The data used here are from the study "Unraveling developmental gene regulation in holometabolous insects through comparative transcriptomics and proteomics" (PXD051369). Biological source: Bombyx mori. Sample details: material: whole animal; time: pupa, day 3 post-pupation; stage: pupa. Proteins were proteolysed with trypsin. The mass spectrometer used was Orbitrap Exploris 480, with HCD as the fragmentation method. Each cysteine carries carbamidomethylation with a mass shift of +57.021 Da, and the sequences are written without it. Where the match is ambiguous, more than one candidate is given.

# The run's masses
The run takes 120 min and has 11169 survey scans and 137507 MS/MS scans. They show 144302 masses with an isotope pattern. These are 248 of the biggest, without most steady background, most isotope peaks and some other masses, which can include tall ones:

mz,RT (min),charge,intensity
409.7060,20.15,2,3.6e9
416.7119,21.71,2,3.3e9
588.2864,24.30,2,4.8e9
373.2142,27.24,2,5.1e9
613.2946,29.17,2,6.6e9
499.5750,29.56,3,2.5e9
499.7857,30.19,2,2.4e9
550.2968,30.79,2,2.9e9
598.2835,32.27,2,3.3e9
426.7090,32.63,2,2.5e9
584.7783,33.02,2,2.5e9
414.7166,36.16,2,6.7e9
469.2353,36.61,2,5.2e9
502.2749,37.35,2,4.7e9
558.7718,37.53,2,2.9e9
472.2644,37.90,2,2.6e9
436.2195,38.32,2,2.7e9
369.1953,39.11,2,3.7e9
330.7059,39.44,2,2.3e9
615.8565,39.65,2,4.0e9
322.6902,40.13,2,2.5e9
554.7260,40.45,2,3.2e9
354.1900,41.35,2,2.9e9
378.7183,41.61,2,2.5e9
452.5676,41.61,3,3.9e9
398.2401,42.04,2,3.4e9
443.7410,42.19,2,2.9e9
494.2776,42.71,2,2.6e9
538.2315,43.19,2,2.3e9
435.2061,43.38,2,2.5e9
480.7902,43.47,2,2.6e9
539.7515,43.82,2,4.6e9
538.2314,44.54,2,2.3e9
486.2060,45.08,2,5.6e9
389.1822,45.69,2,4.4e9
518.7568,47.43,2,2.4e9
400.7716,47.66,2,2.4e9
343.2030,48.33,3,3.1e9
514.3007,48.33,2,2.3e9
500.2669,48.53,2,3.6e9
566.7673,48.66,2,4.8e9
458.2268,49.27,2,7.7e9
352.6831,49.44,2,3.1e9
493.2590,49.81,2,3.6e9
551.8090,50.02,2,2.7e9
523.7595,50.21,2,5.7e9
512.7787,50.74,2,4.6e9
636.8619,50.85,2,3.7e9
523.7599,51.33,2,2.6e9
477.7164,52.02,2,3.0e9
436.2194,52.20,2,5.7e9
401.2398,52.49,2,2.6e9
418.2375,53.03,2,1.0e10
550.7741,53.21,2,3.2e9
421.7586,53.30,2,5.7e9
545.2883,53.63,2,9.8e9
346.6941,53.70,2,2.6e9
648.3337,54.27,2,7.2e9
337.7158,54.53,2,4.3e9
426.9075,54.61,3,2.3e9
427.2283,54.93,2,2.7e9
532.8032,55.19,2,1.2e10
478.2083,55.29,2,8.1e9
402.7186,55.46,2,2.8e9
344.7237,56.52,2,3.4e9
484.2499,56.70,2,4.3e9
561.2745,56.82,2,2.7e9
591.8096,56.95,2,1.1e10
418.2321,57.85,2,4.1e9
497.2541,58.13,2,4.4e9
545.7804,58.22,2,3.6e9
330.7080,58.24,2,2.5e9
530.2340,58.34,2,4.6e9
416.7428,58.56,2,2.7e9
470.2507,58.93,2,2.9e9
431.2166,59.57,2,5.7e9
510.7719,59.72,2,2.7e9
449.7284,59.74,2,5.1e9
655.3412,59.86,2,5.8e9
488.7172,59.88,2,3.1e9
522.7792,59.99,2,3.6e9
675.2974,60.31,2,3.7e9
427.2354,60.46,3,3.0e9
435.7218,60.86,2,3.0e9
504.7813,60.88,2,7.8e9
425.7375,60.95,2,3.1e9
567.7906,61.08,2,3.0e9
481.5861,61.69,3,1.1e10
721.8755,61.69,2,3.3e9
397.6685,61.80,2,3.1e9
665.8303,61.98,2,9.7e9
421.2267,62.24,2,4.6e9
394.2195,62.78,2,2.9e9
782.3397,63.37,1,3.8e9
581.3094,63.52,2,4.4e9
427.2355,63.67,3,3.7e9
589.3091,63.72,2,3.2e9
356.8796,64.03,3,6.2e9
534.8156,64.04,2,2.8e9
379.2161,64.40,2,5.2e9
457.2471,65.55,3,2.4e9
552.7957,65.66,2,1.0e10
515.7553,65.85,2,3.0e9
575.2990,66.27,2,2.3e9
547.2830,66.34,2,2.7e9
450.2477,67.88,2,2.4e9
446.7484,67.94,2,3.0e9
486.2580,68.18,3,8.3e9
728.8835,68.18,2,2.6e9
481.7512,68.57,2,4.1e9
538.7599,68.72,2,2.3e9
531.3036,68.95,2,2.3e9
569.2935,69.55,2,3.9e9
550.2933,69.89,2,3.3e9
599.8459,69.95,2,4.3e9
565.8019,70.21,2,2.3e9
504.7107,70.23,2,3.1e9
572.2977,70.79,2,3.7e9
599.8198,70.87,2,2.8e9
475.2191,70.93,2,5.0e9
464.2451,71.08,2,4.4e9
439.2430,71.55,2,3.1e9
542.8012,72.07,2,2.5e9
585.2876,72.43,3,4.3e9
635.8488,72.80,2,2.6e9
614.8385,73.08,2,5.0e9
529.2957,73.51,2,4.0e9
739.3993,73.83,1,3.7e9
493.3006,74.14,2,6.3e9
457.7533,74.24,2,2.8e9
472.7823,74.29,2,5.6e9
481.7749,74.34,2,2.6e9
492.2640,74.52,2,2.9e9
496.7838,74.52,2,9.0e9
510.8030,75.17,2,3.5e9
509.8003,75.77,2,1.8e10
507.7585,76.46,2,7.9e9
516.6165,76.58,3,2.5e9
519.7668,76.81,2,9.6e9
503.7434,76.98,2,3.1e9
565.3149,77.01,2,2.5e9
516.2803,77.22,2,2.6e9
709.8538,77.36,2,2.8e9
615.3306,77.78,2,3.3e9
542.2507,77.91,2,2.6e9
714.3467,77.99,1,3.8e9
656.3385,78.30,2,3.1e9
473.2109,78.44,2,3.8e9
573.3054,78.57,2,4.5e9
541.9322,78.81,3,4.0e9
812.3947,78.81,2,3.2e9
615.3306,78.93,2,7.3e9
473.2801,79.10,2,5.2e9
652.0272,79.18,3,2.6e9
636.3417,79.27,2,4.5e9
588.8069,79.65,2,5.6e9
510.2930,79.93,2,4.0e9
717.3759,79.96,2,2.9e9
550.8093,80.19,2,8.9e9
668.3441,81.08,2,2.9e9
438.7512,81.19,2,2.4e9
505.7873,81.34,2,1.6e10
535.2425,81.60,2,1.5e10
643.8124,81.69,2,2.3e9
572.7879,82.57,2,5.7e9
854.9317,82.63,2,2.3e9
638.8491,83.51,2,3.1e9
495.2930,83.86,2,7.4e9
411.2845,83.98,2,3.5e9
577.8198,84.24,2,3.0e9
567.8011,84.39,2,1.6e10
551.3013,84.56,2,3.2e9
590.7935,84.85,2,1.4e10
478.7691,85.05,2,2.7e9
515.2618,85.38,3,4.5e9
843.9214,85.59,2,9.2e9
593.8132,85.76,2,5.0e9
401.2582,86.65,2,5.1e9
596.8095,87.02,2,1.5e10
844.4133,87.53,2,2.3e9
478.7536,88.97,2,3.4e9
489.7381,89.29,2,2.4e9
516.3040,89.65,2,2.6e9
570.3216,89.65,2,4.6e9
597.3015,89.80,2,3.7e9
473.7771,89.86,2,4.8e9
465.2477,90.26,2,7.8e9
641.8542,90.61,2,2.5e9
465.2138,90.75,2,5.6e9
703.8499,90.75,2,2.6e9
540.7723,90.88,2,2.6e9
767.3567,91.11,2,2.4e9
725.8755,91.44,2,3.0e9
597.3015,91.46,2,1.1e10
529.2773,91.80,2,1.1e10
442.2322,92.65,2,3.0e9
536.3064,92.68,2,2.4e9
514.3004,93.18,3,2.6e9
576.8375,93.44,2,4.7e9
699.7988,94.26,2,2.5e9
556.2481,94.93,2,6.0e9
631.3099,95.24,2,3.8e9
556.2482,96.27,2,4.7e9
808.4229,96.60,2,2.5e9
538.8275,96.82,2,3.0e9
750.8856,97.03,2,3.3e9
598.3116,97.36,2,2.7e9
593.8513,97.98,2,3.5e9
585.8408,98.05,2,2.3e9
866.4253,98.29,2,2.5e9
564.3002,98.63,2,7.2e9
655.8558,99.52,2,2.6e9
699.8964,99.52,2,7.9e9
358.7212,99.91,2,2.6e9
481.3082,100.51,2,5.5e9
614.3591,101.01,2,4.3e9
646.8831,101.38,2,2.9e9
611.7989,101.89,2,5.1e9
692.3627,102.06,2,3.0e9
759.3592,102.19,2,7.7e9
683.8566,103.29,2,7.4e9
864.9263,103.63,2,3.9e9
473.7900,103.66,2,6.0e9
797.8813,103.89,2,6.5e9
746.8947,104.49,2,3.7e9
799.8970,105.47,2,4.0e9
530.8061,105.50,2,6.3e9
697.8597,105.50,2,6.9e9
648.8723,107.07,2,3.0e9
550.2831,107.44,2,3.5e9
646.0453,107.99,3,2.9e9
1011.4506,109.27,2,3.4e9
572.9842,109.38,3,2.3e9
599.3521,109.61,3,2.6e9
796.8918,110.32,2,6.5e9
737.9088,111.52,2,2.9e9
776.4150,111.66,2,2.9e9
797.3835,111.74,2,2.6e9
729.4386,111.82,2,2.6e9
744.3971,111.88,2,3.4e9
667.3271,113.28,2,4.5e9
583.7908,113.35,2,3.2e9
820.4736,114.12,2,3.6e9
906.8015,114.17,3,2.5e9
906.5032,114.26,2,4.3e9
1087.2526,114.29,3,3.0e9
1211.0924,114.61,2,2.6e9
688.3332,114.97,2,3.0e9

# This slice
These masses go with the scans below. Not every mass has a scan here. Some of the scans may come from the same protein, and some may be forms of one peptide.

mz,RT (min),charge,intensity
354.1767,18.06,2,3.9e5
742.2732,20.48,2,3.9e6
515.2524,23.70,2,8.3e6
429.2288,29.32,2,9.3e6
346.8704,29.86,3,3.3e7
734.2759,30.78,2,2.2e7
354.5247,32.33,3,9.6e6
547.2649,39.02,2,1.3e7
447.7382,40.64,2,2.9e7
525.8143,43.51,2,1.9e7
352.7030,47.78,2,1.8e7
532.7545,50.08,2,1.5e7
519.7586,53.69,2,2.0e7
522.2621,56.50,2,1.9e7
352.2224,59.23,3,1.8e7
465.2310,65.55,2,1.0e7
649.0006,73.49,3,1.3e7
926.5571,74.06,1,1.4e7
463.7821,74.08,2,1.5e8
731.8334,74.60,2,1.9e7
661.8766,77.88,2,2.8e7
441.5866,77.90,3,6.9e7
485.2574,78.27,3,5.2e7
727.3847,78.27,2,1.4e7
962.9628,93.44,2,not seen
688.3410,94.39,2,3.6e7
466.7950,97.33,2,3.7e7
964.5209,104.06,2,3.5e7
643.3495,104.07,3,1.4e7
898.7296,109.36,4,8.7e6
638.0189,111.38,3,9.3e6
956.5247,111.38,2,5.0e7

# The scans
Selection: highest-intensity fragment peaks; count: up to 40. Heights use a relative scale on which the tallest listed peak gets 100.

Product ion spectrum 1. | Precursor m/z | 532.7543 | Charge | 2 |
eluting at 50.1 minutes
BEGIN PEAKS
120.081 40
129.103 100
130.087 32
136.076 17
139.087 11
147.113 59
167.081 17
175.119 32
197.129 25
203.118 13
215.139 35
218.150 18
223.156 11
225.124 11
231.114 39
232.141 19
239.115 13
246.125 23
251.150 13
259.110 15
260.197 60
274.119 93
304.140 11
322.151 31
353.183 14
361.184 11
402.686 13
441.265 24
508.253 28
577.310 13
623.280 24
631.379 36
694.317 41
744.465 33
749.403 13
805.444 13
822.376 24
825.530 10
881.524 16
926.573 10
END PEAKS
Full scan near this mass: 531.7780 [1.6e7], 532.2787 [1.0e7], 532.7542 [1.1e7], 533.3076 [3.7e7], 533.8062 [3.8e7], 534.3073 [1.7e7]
Leading candidate: ELQADFEGR
Conf.: confident
Source protein: Protein BCCIP homolog (A0A8R2R614)
What each peak is:
120.081  immonium F
175.119  y1
215.139  a2
225.124  b2-H2O
232.141  y2
353.183  b3-H2O
361.184  y3
402.686  y7-H2O^2+
508.253  y4
623.280  y5
694.317  y6
822.376  y7

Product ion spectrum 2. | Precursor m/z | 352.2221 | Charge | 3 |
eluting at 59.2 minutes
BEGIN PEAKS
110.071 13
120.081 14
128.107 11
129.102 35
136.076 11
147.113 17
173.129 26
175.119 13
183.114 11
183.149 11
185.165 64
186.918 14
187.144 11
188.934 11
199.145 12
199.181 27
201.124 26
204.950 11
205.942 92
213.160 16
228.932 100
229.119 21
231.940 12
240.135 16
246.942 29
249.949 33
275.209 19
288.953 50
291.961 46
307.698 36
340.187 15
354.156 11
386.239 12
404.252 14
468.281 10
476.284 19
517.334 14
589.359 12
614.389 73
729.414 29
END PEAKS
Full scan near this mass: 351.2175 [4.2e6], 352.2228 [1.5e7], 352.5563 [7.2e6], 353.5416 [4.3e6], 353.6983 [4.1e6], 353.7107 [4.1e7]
Leading candidate: VIIDPLEKK
Conf.: confident
Source protein: Glucose-methanol-choline oxidoreductase N-terminal domain-containing protein (A0A8R2M2G7)
What each peak is:
129.102  y1-H2O
147.113  y1
185.165  a2
213.160  b2
275.209  y2
307.698  y5^2+
340.187  int. PLE
386.239  y3-H2O
404.252  y3
468.281  int. PLEK
517.334  y4
614.389  y5
729.414  y6

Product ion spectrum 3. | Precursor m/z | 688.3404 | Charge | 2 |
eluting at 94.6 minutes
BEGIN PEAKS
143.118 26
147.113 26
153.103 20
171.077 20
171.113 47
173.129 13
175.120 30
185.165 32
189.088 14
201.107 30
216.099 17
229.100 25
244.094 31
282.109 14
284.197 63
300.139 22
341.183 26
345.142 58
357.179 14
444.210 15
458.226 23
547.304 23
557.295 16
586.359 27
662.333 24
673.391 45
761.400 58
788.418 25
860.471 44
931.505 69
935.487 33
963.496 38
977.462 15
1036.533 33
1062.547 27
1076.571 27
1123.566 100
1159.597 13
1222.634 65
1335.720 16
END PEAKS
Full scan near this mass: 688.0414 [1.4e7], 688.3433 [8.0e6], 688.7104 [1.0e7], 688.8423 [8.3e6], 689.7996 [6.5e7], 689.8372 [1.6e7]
Leading candidate: TDPMAVVDMQLR
Conf.: confident
Source protein: Glucose-methanol-choline oxidoreductase N-terminal domain-containing protein (A0A8R2M2G7)
What each peak is:
175.120  y1
189.088  a2
300.139  int. PMA
547.304  y4
662.333  y5
761.400  y6
860.471  y7
931.505  y8
1062.547  y9
1159.597  y10
Probably co-isolated: LGLVTGGEIVSTFDSPDKVK [z=3] - y1 147.113, b2 171.113, b3 284.197, y5 586.359, y6 673.391, y7 788.418, y8 935.487, y9 1036.533, y10 1123.566, y11 1222.634, y12 1335.720

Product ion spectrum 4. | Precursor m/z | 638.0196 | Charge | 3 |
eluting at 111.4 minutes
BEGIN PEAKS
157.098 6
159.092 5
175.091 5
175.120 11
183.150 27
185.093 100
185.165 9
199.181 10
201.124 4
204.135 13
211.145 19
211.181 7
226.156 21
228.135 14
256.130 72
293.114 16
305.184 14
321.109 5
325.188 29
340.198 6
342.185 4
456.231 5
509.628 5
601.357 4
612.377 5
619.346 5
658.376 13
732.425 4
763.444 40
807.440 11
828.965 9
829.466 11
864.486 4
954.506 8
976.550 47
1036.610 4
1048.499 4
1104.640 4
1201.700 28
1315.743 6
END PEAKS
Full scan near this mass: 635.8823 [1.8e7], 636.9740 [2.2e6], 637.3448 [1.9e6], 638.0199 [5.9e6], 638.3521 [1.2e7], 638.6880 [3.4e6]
Leading candidate: (ac)-AAAMPINPKPFLNSLTGK
Conf.: confident
Source protein: Sm protein F (100101178, Q1HPQ7)
What each peak is:
157.098  a2
183.150  int. PI-CO
185.093  b2
201.124  y4-NH3^2+
204.135  y2
211.145  int. PI
226.156  int. PK
228.135  a3
256.130  b3
305.184  y3
325.188  int. PIN
340.198  int. NPK
342.185  int. MPI
456.231  int. MPIN
601.357  y11^2+
619.346  y6
658.376  y12^2+
732.425  y7
763.444  y14^2+
828.965  y15^2+
829.466  y15^2+ isotope
864.486  y16^2+
976.550  y9
1104.640  y10
1201.700  y11
1315.743  y12

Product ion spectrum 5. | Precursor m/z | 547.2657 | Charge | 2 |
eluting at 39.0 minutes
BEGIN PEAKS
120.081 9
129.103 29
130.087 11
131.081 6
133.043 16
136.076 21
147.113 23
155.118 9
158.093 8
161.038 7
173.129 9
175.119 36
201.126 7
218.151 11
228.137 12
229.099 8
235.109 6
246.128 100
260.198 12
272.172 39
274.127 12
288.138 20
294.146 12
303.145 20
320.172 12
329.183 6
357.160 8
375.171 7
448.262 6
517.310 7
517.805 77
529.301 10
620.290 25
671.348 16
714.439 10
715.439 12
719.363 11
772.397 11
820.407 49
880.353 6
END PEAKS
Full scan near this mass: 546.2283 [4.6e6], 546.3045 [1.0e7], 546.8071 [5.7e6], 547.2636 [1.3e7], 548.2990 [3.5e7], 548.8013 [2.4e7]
Leading candidate: CITVSADEAK
Conf.: confident
Source protein: Uncharacterized protein (A0A8R2AN38)
What each peak is:
129.103  y1-H2O
130.087  y1-NH3
133.043  a1
147.113  y1
201.126  y2-NH3
218.151  y2
246.128  a2
329.183  y3-H2O
357.160  b3-H2O
375.171  b3
620.290  y6
719.363  y7
820.407  y8

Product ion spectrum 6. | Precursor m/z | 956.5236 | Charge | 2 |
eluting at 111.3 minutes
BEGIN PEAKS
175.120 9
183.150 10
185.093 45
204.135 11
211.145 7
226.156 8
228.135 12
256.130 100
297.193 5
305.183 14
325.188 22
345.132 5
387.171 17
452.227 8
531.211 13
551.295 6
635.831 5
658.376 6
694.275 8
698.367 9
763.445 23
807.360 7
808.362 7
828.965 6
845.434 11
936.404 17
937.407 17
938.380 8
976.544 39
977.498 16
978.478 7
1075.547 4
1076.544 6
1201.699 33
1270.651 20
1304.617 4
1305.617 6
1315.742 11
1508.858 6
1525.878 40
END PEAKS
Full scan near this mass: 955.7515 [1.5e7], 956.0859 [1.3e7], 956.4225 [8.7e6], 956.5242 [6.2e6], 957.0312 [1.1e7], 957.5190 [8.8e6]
The same neutral mass as scan 4, at another charge and at about the same time. The peaks in common include that scan's y2, y3, y9, y11, y12, y12^2+, y14^2+ and y15^2+.
Leading candidate: (ac)-AAAMPINPKPFLNSLTGK
Conf.: probable
Source protein: Sm protein F (100101178, Q1HPQ7)
What each peak is:
183.150  int. PI-CO
185.093  b2
204.135  y2
211.145  int. PI
226.156  int. PK
228.135  a3
256.130  b3
305.183  y3
325.188  int. PIN
387.171  b4
658.376  y12^2+
763.445  y14^2+
828.965  y15^2+
976.544  y9
1201.699  y11
1315.742  y12
1508.858  y14-NH3
1525.878  y14

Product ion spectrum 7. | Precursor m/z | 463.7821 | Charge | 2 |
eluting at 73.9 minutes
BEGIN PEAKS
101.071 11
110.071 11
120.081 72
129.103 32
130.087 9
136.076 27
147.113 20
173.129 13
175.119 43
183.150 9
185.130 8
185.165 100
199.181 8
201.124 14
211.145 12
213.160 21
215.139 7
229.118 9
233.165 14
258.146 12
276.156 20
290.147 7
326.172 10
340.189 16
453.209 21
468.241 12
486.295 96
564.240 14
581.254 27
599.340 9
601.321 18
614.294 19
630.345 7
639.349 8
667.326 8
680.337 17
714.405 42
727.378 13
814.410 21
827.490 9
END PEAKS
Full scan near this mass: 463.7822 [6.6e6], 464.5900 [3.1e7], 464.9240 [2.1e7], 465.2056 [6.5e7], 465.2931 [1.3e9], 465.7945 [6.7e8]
Compared with scan 2, the neutral mass is about 128.09 Da lighter. The peaks in common include that scan's b2 and y1. Shifted by that mass: that scan's y3 to 276.156 (y2 here), y5 to 486.295 (y4 here), y6 to 601.321 (y5 here).
Leading candidate: VIIDPLEK
Conf.: confident
Source protein: Glucose-methanol-choline oxidoreductase N-terminal domain-containing protein (A0A8R2M2G7)
What each peak is:
129.103  y1-H2O
130.087  y1-NH3
147.113  y1
183.150  int. PL-CO
185.165  a2
201.124  int. ID-CO
211.145  int. PL
213.160  b2
229.118  int. ID
258.146  y2-H2O
276.156  y2
326.172  int. IDP
340.189  int. PLE
486.295  y4
601.321  y5
714.405  y6
827.490  y7

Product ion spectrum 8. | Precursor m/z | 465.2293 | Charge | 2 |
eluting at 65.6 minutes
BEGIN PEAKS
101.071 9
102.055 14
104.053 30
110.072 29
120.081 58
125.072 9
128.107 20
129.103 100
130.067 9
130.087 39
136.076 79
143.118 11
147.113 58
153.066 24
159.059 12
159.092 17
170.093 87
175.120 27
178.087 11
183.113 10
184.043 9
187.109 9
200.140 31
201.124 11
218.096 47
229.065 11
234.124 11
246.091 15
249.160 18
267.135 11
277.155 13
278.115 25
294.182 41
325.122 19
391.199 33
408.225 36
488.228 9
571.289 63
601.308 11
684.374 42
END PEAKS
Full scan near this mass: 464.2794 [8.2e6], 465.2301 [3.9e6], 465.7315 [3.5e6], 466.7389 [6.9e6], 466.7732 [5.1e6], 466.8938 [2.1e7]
Leading candidate: NMLYNFK
Conf.: probable
Source protein: Protein BCCIP homolog (A0A8R2R614)
What each peak is:
104.053  immonium M
120.081  immonium F
129.103  y1-H2O
130.087  y1-NH3
136.076  immonium Y
147.113  y1
218.096  a2
229.065  b2-NH3
246.091  b2
277.155  y2-NH3
278.115  int. YN
294.182  y2
391.199  y3-NH3
408.225  y3
571.289  y4
684.374  y5

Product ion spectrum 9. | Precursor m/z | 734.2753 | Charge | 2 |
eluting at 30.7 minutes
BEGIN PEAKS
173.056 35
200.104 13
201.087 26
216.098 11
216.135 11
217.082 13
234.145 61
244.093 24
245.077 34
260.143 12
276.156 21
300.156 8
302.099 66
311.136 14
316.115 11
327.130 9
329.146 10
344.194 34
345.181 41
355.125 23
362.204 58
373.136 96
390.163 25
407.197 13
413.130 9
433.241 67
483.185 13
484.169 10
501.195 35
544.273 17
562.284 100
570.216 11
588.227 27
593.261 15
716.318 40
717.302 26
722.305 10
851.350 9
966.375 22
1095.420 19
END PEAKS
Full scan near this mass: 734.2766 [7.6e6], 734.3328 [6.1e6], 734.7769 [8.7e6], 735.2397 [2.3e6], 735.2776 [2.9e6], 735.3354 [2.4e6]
Leading candidate: GADEEDEEGEMKE
Conf.: confident
Source protein: Sm protein F (100101178, Q1HPQ7)
What each peak is:
216.098  a3
244.093  b3
276.156  y2
316.115  int. ADE
355.125  b4-H2O
373.136  b4
407.197  y3
484.169  b5-H2O
593.261  y5
722.305  y6
851.350  y7
966.375  y8
1095.420  y9

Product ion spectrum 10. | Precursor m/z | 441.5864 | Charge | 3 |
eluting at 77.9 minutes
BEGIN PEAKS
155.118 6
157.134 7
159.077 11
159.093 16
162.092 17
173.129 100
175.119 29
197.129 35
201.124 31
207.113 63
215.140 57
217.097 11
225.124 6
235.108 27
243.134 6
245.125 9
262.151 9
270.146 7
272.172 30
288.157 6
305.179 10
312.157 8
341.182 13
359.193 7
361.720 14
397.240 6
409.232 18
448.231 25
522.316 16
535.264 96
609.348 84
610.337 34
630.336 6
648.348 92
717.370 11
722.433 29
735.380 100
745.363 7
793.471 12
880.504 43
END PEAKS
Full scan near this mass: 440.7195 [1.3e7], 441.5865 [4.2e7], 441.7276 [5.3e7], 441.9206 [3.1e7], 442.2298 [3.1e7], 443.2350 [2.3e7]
Leading candidate: EISISAISLHPR
Conf.: confident
Source protein: Glucose-methanol-choline oxidoreductase N-terminal domain-containing protein (A0A8R2M2G7)
What each peak is:
175.119  y1
215.140  a2
225.124  b2-H2O
243.134  b2
270.146  int. SIS-H2O
272.172  y2
288.157  int. SIS
305.179  y5^2+
312.157  b3-H2O
359.193  int. SISA
361.720  y6^2+
397.240  y7^2+
409.232  y3
522.316  y4
609.348  y5
722.433  y6
793.471  y7
880.504  y8

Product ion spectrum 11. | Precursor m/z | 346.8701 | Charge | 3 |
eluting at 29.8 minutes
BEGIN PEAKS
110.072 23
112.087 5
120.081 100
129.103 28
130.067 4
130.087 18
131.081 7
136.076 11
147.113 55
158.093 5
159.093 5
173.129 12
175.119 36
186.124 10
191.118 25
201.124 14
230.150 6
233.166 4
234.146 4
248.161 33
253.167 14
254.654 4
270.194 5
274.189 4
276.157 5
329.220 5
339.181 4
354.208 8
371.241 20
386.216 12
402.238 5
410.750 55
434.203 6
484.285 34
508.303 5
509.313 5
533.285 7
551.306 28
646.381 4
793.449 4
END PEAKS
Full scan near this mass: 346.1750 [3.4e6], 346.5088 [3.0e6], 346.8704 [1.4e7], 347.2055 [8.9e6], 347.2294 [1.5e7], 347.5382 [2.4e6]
Leading candidate: AFLRPAAHR
Conf.: probable
Source protein: Glucose-methanol-choline oxidoreductase N-terminal domain-containing protein (A0A8R2M2G7)
What each peak is:
110.072  immonium H
112.087  immonium R-NH3
120.081  immonium F
158.093  y1-NH3
175.119  y1
191.118  a2
270.194  int. LR
276.157  y5^2+
354.208  y6^2+
402.238  y7-NH3^2+
410.750  y7^2+
484.285  y8^2+
551.306  y5

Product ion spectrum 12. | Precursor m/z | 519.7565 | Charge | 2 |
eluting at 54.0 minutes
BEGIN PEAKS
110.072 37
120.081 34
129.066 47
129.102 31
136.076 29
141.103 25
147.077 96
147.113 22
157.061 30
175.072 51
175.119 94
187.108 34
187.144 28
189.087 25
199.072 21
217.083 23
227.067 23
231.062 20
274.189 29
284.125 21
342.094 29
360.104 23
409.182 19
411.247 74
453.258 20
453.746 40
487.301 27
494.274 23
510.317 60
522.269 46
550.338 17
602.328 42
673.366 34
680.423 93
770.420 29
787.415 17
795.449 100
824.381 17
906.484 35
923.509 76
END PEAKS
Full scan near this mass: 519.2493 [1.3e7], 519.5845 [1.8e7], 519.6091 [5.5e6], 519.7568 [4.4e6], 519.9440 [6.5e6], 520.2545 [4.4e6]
Leading candidate: CN(deam)NVLYVR
Conf.: unlikely
Other contenders: CNN(deam)VLYVR [unlikely]
Source protein: Sm protein F (100101178, Q1HPQ7), if the peptide is right
What each peak is under the best match:
136.076  immonium Y
175.119  y1
274.189  y2
550.338  y4

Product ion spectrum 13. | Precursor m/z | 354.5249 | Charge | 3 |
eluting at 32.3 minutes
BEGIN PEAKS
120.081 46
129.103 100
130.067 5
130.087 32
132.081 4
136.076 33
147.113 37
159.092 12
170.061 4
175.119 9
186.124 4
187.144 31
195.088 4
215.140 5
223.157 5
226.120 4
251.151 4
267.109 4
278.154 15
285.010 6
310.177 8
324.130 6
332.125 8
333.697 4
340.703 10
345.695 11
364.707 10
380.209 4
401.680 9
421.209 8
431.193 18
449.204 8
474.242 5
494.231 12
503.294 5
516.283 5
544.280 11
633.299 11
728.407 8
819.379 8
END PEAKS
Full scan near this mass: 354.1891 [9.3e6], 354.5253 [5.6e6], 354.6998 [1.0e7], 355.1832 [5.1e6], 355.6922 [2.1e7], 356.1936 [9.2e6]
Leading candidate: LKWGHEYK with an M+1 precursor
Conf.: confident
Source protein: Sm protein F (100101178, Q1HPQ7)
What each peak is:
129.103  y1-H2O
130.087  y1-NH3
136.076  immonium Y
147.113  y1
159.092  immonium W
310.177  y2
324.130  int. GHE
401.680  y6-NH3^2+
421.209  y3-H2O
474.242  y7^2+
633.299  y5
819.379  y6

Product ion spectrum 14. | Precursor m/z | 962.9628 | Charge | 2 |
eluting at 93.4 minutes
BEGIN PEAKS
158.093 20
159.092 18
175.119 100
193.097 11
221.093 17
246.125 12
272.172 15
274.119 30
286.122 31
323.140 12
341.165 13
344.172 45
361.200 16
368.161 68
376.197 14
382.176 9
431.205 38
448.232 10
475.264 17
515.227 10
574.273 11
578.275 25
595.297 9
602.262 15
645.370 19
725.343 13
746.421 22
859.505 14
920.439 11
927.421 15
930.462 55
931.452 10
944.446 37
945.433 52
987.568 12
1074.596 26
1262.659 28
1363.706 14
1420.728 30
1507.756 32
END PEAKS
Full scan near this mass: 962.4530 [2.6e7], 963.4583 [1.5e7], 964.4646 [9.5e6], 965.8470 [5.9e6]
Leading candidate: MGPMSGTGMSQLTGIVNSR with an M+1 precursor
Conf.: confident
Source protein: Glucose-methanol-choline oxidoreductase N-terminal domain-containing protein (A0A8R2M2G7)
What each peak is:
158.093  y1-NH3
175.119  y1
286.122  b3
376.197  y3
475.264  y4
645.370  y6
746.421  y7
859.505  y8
987.568  y9
1074.596  y10
1262.659  y12
1363.706  y13
1420.728  y14
1507.756  y15

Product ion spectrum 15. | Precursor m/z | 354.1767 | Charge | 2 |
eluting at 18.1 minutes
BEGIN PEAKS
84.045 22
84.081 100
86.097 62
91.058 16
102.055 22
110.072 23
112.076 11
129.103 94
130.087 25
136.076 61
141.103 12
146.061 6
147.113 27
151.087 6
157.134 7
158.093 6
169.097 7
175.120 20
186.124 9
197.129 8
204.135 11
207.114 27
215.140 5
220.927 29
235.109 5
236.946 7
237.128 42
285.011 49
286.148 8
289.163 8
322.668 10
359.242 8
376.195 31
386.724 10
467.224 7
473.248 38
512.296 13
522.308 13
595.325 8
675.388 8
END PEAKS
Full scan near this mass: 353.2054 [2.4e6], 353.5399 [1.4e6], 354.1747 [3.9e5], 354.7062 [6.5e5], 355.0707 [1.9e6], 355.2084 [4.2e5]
Leading candidate: YAPSGGR
Conf.: likely
Source protein: Glucose-methanol-choline oxidoreductase N-terminal domain-containing protein (A0A8R2M2G7), if the peptide is right
What each peak is:
136.076  immonium Y
158.093  y1-NH3
175.120  y1
207.114  a2
235.109  b2
237.128  y5^2+
289.163  y3
376.195  y4
473.248  y5

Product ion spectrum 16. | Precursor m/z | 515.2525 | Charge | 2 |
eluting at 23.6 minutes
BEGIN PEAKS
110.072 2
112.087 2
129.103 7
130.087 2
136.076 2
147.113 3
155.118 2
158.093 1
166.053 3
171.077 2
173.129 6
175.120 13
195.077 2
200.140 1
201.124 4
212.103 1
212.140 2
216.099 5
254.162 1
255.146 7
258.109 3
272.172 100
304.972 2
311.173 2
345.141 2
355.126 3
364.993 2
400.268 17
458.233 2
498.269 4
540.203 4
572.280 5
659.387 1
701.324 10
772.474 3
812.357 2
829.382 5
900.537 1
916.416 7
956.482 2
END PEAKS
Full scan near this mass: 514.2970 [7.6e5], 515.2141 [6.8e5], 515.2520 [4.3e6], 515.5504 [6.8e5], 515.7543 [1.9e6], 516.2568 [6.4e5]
Leading candidate: LSQENADPR
Conf.: confident
Source protein: Protein BCCIP homolog (A0A8R2R614)
What each peak is:
112.087  immonium R-NH3
158.093  y1-NH3
173.129  a2
175.120  y1
201.124  b2
216.099  int. SQ
254.162  y2-H2O
255.146  y2-NH3
258.109  int. QE
272.172  y2
311.173  b3-H2O
345.141  int. SQE
572.280  y5
701.324  y6
812.357  y7-NH3
829.382  y7
916.416  y8

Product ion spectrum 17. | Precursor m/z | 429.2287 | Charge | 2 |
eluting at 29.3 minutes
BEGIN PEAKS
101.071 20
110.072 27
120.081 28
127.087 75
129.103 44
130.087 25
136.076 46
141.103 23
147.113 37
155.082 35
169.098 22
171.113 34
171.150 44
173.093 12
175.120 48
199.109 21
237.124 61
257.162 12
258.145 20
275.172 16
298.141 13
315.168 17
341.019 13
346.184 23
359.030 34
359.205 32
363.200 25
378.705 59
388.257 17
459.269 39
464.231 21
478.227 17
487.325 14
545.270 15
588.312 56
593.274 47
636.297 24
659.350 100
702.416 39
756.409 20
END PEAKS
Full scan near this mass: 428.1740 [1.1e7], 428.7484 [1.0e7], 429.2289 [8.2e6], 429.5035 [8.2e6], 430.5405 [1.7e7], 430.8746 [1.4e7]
Leading candidate: TPAELGNR
Conf.: confident
Source protein: Glucose-methanol-choline oxidoreductase N-terminal domain-containing protein (A0A8R2M2G7)
What each peak is:
171.113  a2
175.120  y1
199.109  b2
298.141  int. PAE
346.184  y3
378.705  y7^2+
459.269  y4
588.312  y5
659.350  y6
756.409  y7

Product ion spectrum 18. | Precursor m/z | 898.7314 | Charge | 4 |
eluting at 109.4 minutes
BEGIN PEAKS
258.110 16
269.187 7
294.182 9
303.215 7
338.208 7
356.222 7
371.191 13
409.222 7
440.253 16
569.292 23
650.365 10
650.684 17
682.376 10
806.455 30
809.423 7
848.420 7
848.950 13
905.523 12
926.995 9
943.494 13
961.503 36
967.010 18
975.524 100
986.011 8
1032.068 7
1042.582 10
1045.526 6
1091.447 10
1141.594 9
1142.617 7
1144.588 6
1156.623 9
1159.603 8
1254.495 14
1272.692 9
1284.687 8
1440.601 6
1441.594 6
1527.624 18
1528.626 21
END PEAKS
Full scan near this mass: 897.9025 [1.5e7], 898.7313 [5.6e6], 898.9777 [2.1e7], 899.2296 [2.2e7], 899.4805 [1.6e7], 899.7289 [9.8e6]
Leading candidate: ETLDKFNIPTIQELPGVGQNLQNHVGVQLSFR
Conf.: probable
Source protein: Glucose-methanol-choline oxidoreductase N-terminal domain-containing protein (A0A8R2M2G7)
What each peak is:
258.110  int. QE
371.191  int. IQE
409.222  y3
440.253  int. PTIQ
569.292  b5-H2O
650.365  y5
650.684  y18^3+
682.376  int. PTIQEL
806.455  y7
848.420  b7
848.950  y15^2+
905.523  y8
926.995  y17^2+
943.494  b8-H2O
961.503  b8
967.010  y18-NH3^2+
975.524  y18^2+
1032.068  y19^2+
1042.582  y9
1141.594  b10-H2O
1156.623  y10
1159.603  b10
1272.692  b11
1284.687  y11

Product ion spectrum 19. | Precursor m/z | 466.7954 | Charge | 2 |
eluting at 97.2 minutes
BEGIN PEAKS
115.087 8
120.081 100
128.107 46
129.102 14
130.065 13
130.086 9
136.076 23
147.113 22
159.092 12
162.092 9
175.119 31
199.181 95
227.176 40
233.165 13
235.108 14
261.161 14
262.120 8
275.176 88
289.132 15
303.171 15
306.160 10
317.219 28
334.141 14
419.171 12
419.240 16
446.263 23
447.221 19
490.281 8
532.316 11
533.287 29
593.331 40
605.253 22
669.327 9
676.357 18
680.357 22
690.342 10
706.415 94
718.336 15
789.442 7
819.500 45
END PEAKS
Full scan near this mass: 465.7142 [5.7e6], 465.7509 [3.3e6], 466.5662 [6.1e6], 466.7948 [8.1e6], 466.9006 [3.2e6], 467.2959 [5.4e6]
Leading candidate: ILLFEGIK
Conf.: confident
Source protein: Protein BCCIP homolog (A0A8R2R614)
What each peak is:
120.081  immonium F
129.102  y1-H2O
130.086  y1-NH3
147.113  y1
199.181  a2
227.176  b2
233.165  int. LF-CO
261.161  int. LF
317.219  y3
334.141  int. FEG
446.263  y4
593.331  y5
706.415  y6
819.500  y7

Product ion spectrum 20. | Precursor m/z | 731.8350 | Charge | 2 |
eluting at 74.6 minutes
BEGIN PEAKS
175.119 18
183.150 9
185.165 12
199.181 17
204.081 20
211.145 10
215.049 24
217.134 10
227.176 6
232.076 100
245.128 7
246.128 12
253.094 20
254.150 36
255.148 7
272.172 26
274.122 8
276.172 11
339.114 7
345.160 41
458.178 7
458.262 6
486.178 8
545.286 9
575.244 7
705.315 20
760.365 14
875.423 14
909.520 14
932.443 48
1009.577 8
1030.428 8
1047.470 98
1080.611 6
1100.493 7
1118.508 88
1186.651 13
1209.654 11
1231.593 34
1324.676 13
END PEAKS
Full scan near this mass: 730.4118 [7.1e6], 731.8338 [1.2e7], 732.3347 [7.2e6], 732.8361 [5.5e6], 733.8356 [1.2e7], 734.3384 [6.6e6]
Leading candidate: ACLAN(deam)GGICSWPR
Conf.: confident
Source protein: Glucose-methanol-choline oxidoreductase N-terminal domain-containing protein (A0A8R2M2G7)
What each peak is:
175.119  y1
204.081  a2
232.076  b2
246.128  int. CL-CO
255.148  y2-NH3
272.172  y2
274.122  int. CL
345.160  b3
545.286  y4
705.315  y5
875.423  y7
932.443  y8
1047.470  y9
1100.493  y10-H2O
1118.508  y10
1231.593  y11

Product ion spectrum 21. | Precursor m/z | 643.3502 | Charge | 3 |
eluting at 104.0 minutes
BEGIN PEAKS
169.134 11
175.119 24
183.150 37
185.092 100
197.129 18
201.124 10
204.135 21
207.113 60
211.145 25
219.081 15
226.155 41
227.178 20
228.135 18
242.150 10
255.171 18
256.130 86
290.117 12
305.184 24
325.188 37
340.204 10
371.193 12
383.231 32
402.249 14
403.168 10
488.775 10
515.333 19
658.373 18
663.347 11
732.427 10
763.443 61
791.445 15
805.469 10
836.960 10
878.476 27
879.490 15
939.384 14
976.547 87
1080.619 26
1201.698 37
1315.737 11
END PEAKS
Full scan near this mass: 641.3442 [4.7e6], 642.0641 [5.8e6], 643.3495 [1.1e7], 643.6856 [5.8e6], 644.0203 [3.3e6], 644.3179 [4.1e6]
Compared with scan 4, the neutral mass is about 15.99 Da heavier. The peaks in common include that scan's y2, y3, y7, y9, y11, y12, y12^2+ and y14^2+. Moved by the same mass, divided by the ion's charge: scan 4's y15^2+ to 836.960.
Leading candidate: (ac)-AAAM(ox)PINPKPFLNSLTGK
Conf.: confident
Source protein: Sm protein F (100101178, Q1HPQ7)
What each peak is:
183.150  int. PI-CO
185.092  b2
201.124  y4-NH3^2+
204.135  y2
211.145  int. PI
219.081  int. AM(ox)
226.155  int. PK
228.135  a3
256.130  b3
290.117  int. AAM(ox)
305.184  y3
325.188  int. PIN
403.168  b4
488.775  y9^2+
658.373  y12^2+
663.347  b7-CH4SO
732.427  y7
763.443  y14^2+
836.960  y15^2+
879.490  y8
976.547  y9
1201.698  y11
1315.737  y12

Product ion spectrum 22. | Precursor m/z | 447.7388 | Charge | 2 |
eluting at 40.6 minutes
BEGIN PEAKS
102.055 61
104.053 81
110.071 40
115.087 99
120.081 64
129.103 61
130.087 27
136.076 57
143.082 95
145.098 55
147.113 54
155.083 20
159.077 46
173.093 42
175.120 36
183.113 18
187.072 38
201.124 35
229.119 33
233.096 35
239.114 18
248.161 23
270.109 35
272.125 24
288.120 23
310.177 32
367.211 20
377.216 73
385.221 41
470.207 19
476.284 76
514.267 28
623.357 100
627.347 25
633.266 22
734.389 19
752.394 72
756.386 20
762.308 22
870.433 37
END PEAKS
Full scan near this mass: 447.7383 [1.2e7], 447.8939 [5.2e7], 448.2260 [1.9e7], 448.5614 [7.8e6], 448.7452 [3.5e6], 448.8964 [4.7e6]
Leading candidate: AAEFVTTR
Conf.: confident
Source protein: Glucose-methanol-choline oxidoreductase N-terminal domain-containing protein (A0A8R2M2G7)
What each peak is:
102.055  immonium E
115.087  a2
120.081  immonium F
143.082  b2
175.120  y1
272.125  b3
377.216  y3
476.284  y4
623.357  y5
734.389  y6-H2O
752.394  y6

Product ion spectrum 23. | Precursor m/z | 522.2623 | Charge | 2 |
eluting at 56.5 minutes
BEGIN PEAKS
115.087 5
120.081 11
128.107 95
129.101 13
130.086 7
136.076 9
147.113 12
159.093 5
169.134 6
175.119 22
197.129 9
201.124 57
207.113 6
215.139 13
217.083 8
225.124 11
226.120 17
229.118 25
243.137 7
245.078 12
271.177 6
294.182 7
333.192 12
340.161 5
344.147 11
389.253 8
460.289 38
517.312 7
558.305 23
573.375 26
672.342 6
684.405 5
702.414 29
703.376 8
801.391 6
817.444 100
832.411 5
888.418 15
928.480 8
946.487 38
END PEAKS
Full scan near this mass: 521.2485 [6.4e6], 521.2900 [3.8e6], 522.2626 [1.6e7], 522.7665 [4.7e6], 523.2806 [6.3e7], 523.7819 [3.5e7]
Leading candidate: (ac)-LSENPQWK
Conf.: probable
Source protein: Glucose-methanol-choline oxidoreductase N-terminal domain-containing protein (A0A8R2M2G7)
What each peak is:
128.107  a1
129.101  y1-H2O
130.086  y1-NH3
147.113  y1
159.093  immonium W
215.139  a2
225.124  b2-H2O
243.137  b2
333.192  y2
340.161  int. NPQ
558.305  y4
672.342  y5
801.391  y6
888.418  y7

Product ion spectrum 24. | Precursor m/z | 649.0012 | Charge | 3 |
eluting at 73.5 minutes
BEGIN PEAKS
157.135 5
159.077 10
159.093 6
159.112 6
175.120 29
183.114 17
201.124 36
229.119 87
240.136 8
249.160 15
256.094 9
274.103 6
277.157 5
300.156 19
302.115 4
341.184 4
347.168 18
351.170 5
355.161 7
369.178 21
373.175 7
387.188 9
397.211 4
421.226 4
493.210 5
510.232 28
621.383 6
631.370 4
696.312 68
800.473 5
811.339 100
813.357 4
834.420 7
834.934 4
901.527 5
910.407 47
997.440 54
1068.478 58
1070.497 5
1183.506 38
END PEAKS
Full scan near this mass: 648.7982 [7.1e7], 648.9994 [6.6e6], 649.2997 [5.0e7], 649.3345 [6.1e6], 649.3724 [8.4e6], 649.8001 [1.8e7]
Leading candidate: YILADDSQHTGLVINER with an M+1 precursor
Conf.: possible
Other contenders: SALTAHARSHRSTADAHR [unlikely]
Source protein: Protein BCCIP homolog (A0A8R2R614), if the peptide is right
What each peak is under the best match:
175.120  y1
249.160  a2
277.157  b2
800.473  y7
834.420  y15^2+
901.527  y8

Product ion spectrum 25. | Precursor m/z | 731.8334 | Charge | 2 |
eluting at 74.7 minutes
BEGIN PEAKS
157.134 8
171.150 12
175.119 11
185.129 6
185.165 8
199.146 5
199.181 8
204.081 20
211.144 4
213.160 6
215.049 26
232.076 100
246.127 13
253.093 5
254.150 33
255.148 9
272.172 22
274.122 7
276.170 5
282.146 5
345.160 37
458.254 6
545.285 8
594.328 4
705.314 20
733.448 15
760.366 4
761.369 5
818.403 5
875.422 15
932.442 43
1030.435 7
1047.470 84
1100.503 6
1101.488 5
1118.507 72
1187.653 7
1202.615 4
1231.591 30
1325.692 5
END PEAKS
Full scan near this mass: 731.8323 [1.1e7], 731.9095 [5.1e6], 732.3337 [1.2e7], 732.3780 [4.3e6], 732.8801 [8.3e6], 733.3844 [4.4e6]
Same precursor as scan 20 and at about the same time. The peaks in common include that scan's y2, y4, y5, y7, y8, y9, y10 and y11.
Leading candidate: ACLAN(deam)GGICSWPR
Conf.: confident
Source protein: Glucose-methanol-choline oxidoreductase N-terminal domain-containing protein (A0A8R2M2G7)
What each peak is:
157.134  int. LA-CO
175.119  y1
185.129  int. LA
204.081  a2
232.076  b2
246.127  int. CL-CO
255.148  y2-NH3
272.172  y2
274.122  int. CL
345.160  b3
458.254  y3
545.285  y4
705.314  y5
818.403  y6
875.422  y7
932.442  y8
1030.435  y9-NH3
1047.470  y9
1100.503  y10-H2O
1101.488  y10-NH3
1118.507  y10
1231.591  y11

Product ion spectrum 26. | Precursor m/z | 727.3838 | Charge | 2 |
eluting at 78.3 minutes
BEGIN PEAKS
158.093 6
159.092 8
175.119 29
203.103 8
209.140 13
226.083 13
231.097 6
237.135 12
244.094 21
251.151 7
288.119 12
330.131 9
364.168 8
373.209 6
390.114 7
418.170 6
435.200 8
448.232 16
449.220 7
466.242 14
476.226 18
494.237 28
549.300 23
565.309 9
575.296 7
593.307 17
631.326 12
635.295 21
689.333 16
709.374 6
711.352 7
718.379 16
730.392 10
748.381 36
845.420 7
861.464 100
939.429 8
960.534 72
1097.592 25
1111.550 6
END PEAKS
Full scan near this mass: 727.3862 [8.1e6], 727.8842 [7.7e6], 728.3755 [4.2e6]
Leading candidate: ENLHVLLNAMGSR
Conf.: confident
Source protein: Glucose-methanol-choline oxidoreductase N-terminal domain-containing protein (A0A8R2M2G7)
What each peak is:
158.093  y1-NH3
175.119  y1
209.140  int. HV-CO
226.083  b2-H2O
237.135  int. HV
244.094  b2
251.151  int. LH
466.242  a4
476.226  b4-H2O
494.237  b4
549.300  y10^2+
565.309  a5
575.296  b5-H2O
593.307  b5
631.326  b12-H2O^2+
635.295  y6
718.379  parent-H2O^2+
748.381  y7
861.464  y8
960.534  y9
1097.592  y10

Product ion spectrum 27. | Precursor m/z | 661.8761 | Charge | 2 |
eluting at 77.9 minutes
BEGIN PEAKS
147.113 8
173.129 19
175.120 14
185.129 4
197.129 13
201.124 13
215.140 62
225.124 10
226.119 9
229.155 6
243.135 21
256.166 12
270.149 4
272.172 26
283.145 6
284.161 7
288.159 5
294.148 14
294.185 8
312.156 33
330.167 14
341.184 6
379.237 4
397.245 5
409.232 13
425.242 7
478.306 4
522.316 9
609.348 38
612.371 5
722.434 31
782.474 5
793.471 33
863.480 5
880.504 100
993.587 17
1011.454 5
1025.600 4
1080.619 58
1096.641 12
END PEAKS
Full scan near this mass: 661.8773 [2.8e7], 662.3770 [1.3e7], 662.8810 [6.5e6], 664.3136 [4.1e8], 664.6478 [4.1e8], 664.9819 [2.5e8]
The same neutral mass as scan 10, in a different charge state and at about the same time. Recurring here: scan 10's y1, y2, y3, y4, y5, y6, y7 and y8.
Leading candidate: EISISAISLHPR
Conf.: confident
Source protein: Glucose-methanol-choline oxidoreductase N-terminal domain-containing protein (A0A8R2M2G7)
What each peak is:
173.129  int. IS-CO
175.120  y1
185.129  int. AI
201.124  int. IS
215.140  a2
225.124  b2-H2O
243.135  b2
272.172  y2
288.159  int. SIS
312.156  b3-H2O
330.167  b3
409.232  y3
425.242  b4-H2O
522.316  y4
609.348  y5
722.434  y6
793.471  y7
863.480  y8-NH3
880.504  y8
993.587  y9
1080.619  y10

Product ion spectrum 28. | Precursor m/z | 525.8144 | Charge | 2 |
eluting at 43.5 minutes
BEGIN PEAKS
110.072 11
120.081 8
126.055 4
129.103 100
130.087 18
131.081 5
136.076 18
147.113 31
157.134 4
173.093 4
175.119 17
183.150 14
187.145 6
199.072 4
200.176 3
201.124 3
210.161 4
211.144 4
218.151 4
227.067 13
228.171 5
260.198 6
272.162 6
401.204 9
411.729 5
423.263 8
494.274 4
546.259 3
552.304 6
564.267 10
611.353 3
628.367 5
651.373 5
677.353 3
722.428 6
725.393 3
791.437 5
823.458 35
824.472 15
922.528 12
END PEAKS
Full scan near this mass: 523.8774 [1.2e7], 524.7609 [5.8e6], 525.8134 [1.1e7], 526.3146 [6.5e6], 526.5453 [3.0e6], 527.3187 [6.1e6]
Leading candidate: KVTAVEYIK
Conf.: confident
Source protein: Glucose-methanol-choline oxidoreductase N-terminal domain-containing protein (A0A8R2M2G7)
What each peak is:
129.103  y1-H2O
130.087  y1-NH3
136.076  immonium Y
147.113  y1
200.176  a2
210.161  b2-H2O
211.144  b2-NH3
228.171  b2
260.198  y2
272.162  int. VTA
401.204  int. TAVE
423.263  y3
552.304  y4
628.367  b6
651.373  y5
791.437  b7
823.458  y7
922.528  y8

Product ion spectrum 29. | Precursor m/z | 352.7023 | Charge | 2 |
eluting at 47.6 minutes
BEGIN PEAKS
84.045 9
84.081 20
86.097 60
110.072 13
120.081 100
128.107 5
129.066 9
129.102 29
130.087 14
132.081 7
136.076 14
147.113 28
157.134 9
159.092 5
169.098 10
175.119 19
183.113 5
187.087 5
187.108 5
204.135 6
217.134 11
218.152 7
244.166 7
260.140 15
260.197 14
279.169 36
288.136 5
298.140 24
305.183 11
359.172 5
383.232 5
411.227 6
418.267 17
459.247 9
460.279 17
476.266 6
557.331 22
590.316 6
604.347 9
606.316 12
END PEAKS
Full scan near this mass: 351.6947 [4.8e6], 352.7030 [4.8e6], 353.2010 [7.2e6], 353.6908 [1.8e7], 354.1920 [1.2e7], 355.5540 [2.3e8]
Leading candidate: unknown

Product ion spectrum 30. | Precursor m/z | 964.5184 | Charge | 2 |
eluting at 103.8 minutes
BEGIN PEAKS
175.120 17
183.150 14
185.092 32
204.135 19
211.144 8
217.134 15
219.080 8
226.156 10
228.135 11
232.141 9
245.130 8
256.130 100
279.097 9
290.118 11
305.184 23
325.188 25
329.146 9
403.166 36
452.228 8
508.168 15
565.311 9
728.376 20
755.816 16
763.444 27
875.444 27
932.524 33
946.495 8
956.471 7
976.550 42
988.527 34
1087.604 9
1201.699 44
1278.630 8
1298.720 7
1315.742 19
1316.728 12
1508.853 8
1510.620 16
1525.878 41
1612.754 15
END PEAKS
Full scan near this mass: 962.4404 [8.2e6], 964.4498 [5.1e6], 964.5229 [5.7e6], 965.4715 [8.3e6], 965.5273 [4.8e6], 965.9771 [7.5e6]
Same neutral mass as scan 21, at another charge and at about the same time. Shared peaks include that scan's b3, b4, y2, y3, y9, y11, y12 and y14^2+.
Leading candidate: (ac)-AAAM(ox)PINPKPFLNSLTGK
Conf.: probable
Source protein: Sm protein F (100101178, Q1HPQ7)
What each peak is:
183.150  int. PI-CO
185.092  b2
204.135  y2
211.144  int. PI
217.134  int. PF-CO
219.080  int. AM(ox)
226.156  int. PK
228.135  a3
245.130  int. PF
256.130  b3
290.118  int. AAM(ox)
305.184  y3
325.188  int. PIN
403.166  b4
763.444  y14^2+
932.524  parent-CH4SO^2+
976.550  y9
1201.699  y11
1298.720  y12-NH3
1315.742  y12
1508.853  y14-NH3
1525.878  y14

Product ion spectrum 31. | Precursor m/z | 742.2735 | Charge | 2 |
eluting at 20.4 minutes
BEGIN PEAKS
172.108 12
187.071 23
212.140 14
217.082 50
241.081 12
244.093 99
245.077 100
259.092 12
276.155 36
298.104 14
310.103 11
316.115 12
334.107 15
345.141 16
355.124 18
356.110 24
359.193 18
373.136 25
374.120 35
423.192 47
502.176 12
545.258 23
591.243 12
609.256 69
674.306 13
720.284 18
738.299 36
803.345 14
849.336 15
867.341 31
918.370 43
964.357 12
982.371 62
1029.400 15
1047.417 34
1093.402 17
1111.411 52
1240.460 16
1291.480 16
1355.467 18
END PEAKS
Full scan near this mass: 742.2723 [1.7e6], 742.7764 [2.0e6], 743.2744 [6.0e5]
Compared with scan 9, this peptide measures about 16.00 Da heavier. Recurring here: that scan's b3, b4 and y2. Shifted by that mass: scan 9's y3 to 423.192, y5 to 609.256, y6 to 738.299, y7 to 867.341, y8 to 982.371.
Leading candidate: GADEEDEEGEM(ox)KE
Conf.: confident
Source protein: Sm protein F (100101178, Q1HPQ7)
What each peak is:
187.071  int. AD
217.082  int. DE-CO
241.081  int. EE-H2O
244.093  b3
245.077  int. DE
259.092  int. EE
276.155  y2
298.104  int. ADE-H2O
316.115  int. ADE
334.107  int. GEM(ox)
345.141  a4
355.124  b4-H2O
356.110  int. DEE-H2O
359.193  y3-CH4SO
373.136  b4
374.120  int. DEE
423.192  y3
502.176  b5
545.258  y5-CH4SO
591.243  y5-H2O
609.256  y5
720.284  y6-H2O
738.299  y6
803.345  y7-CH4SO
849.336  y7-H2O
867.341  y7
918.370  y8-CH4SO
964.357  y8-H2O
982.371  y8
1047.417  y9-CH4SO
1093.402  y9-H2O
1111.411  y9
1240.460  y10
1291.480  y11-CH4SO

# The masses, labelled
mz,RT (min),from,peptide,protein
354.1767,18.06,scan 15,YAPSGGR (uncertain),"Glucose-methanol-choline oxidoreductase N-terminal domain-containing protein (A0A8R2M2G7), if the peptide is right"
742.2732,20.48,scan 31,GADEEDEEGEM(ox)KE,Sm protein F (Q1HPQ7)
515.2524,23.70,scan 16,LSQENADPR,Protein BCCIP homolog (A0A8R2R614)
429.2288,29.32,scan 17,TPAELGNR,Glucose-methanol-choline oxidoreductase N-terminal domain-containing protein (A0A8R2M2G7)
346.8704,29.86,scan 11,AFLRPAAHR,Glucose-methanol-choline oxidoreductase N-terminal domain-containing protein (A0A8R2M2G7)
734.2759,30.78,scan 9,GADEEDEEGEMKE,Sm protein F (Q1HPQ7)
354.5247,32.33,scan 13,LKWGHEYK with an M+1 precursor,Sm protein F (Q1HPQ7)
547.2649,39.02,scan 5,CITVSADEAK,Uncharacterized protein (A0A8R2AN38)
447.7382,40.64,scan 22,AAEFVTTR,Glucose-methanol-choline oxidoreductase N-terminal domain-containing protein (A0A8R2M2G7)
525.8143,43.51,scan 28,KVTAVEYIK,Glucose-methanol-choline oxidoreductase N-terminal domain-containing protein (A0A8R2M2G7)
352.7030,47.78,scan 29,unassigned,-
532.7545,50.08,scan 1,ELQADFEGR,Protein BCCIP homolog (A0A8R2R614)
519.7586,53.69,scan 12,CN(deam)NVLYVR (only a guess),"Sm protein F (Q1HPQ7), if the peptide is right"
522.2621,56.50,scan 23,(ac)-LSENPQWK,Glucose-methanol-choline oxidoreductase N-terminal domain-containing protein (A0A8R2M2G7)
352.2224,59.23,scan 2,VIIDPLEKK,Glucose-methanol-choline oxidoreductase N-terminal domain-containing protein (A0A8R2M2G7)
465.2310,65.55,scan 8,NMLYNFK,Protein BCCIP homolog (A0A8R2R614)
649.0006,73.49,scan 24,YILADDSQHTGLVINER with an M+1 precursor (uncertain),"Protein BCCIP homolog (A0A8R2R614), if the peptide is right"
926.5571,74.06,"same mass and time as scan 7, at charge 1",VIIDPLEK,Glucose-methanol-choline oxidoreductase N-terminal domain-containing protein (A0A8R2M2G7)
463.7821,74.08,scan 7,VIIDPLEK,Glucose-methanol-choline oxidoreductase N-terminal domain-containing protein (A0A8R2M2G7)
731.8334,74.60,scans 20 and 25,ACLAN(deam)GGICSWPR,Glucose-methanol-choline oxidoreductase N-terminal domain-containing protein (A0A8R2M2G7)
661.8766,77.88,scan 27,EISISAISLHPR,Glucose-methanol-choline oxidoreductase N-terminal domain-containing protein (A0A8R2M2G7)
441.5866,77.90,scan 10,EISISAISLHPR,Glucose-methanol-choline oxidoreductase N-terminal domain-containing protein (A0A8R2M2G7)
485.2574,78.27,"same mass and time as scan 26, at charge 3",ENLHVLLNAMGSR,Glucose-methanol-choline oxidoreductase N-terminal domain-containing protein (A0A8R2M2G7)
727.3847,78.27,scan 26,ENLHVLLNAMGSR,Glucose-methanol-choline oxidoreductase N-terminal domain-containing protein (A0A8R2M2G7)
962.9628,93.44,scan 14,MGPMSGTGMSQLTGIVNSR with an M+1 precursor,Glucose-methanol-choline oxidoreductase N-terminal domain-containing protein (A0A8R2M2G7)
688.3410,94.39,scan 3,TDPMAVVDMQLR,Glucose-methanol-choline oxidoreductase N-terminal domain-containing protein (A0A8R2M2G7)
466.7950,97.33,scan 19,ILLFEGIK,Protein BCCIP homolog (A0A8R2R614)
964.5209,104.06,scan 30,(ac)-AAAM(ox)PINPKPFLNSLTGK,Sm protein F (Q1HPQ7)
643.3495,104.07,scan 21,(ac)-AAAM(ox)PINPKPFLNSLTGK,Sm protein F (Q1HPQ7)
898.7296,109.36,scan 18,ETLDKFNIPTIQELPGVGQNLQNHVGVQLSFR,Glucose-methanol-choline oxidoreductase N-terminal domain-containing protein (A0A8R2M2G7)
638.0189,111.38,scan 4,(ac)-AAAMPINPKPFLNSLTGK,Sm protein F (Q1HPQ7)
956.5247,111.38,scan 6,(ac)-AAAMPINPKPFLNSLTGK,Sm protein F (Q1HPQ7)

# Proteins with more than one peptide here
- Scans 1, 8, 16 and 19: 4 peptides of Protein BCCIP homolog (A0A8R2R614). These scans cover residues 40-48, 139-147, 197-203 and 264-271 of its 286 residues. Scan 24 may belong here too.
- Scans 2, 3, 7, 10, 11, 14, 17, 18, 20, 22, 23, 25, 26, 27 and 28: 13 peptides of Glucose-methanol-choline oxidoreductase N-terminal domain-containing protein (A0A8R2M2G7). These scans cover residues 79-86, 127-139, 262-300, 335-366, 389-407, 448-459, 559-570, 604-611 and 618-625 of its 705 residues. Scan 15 may belong here too.
- Scans 4, 6, 9, 13, 21, 30 and 31: 3 peptides of Sm protein F (100101178, Q1HPQ7). These scans cover residues 2-19, 25-32 and 76-88 of its 88 residues. Scan 12 may belong here too.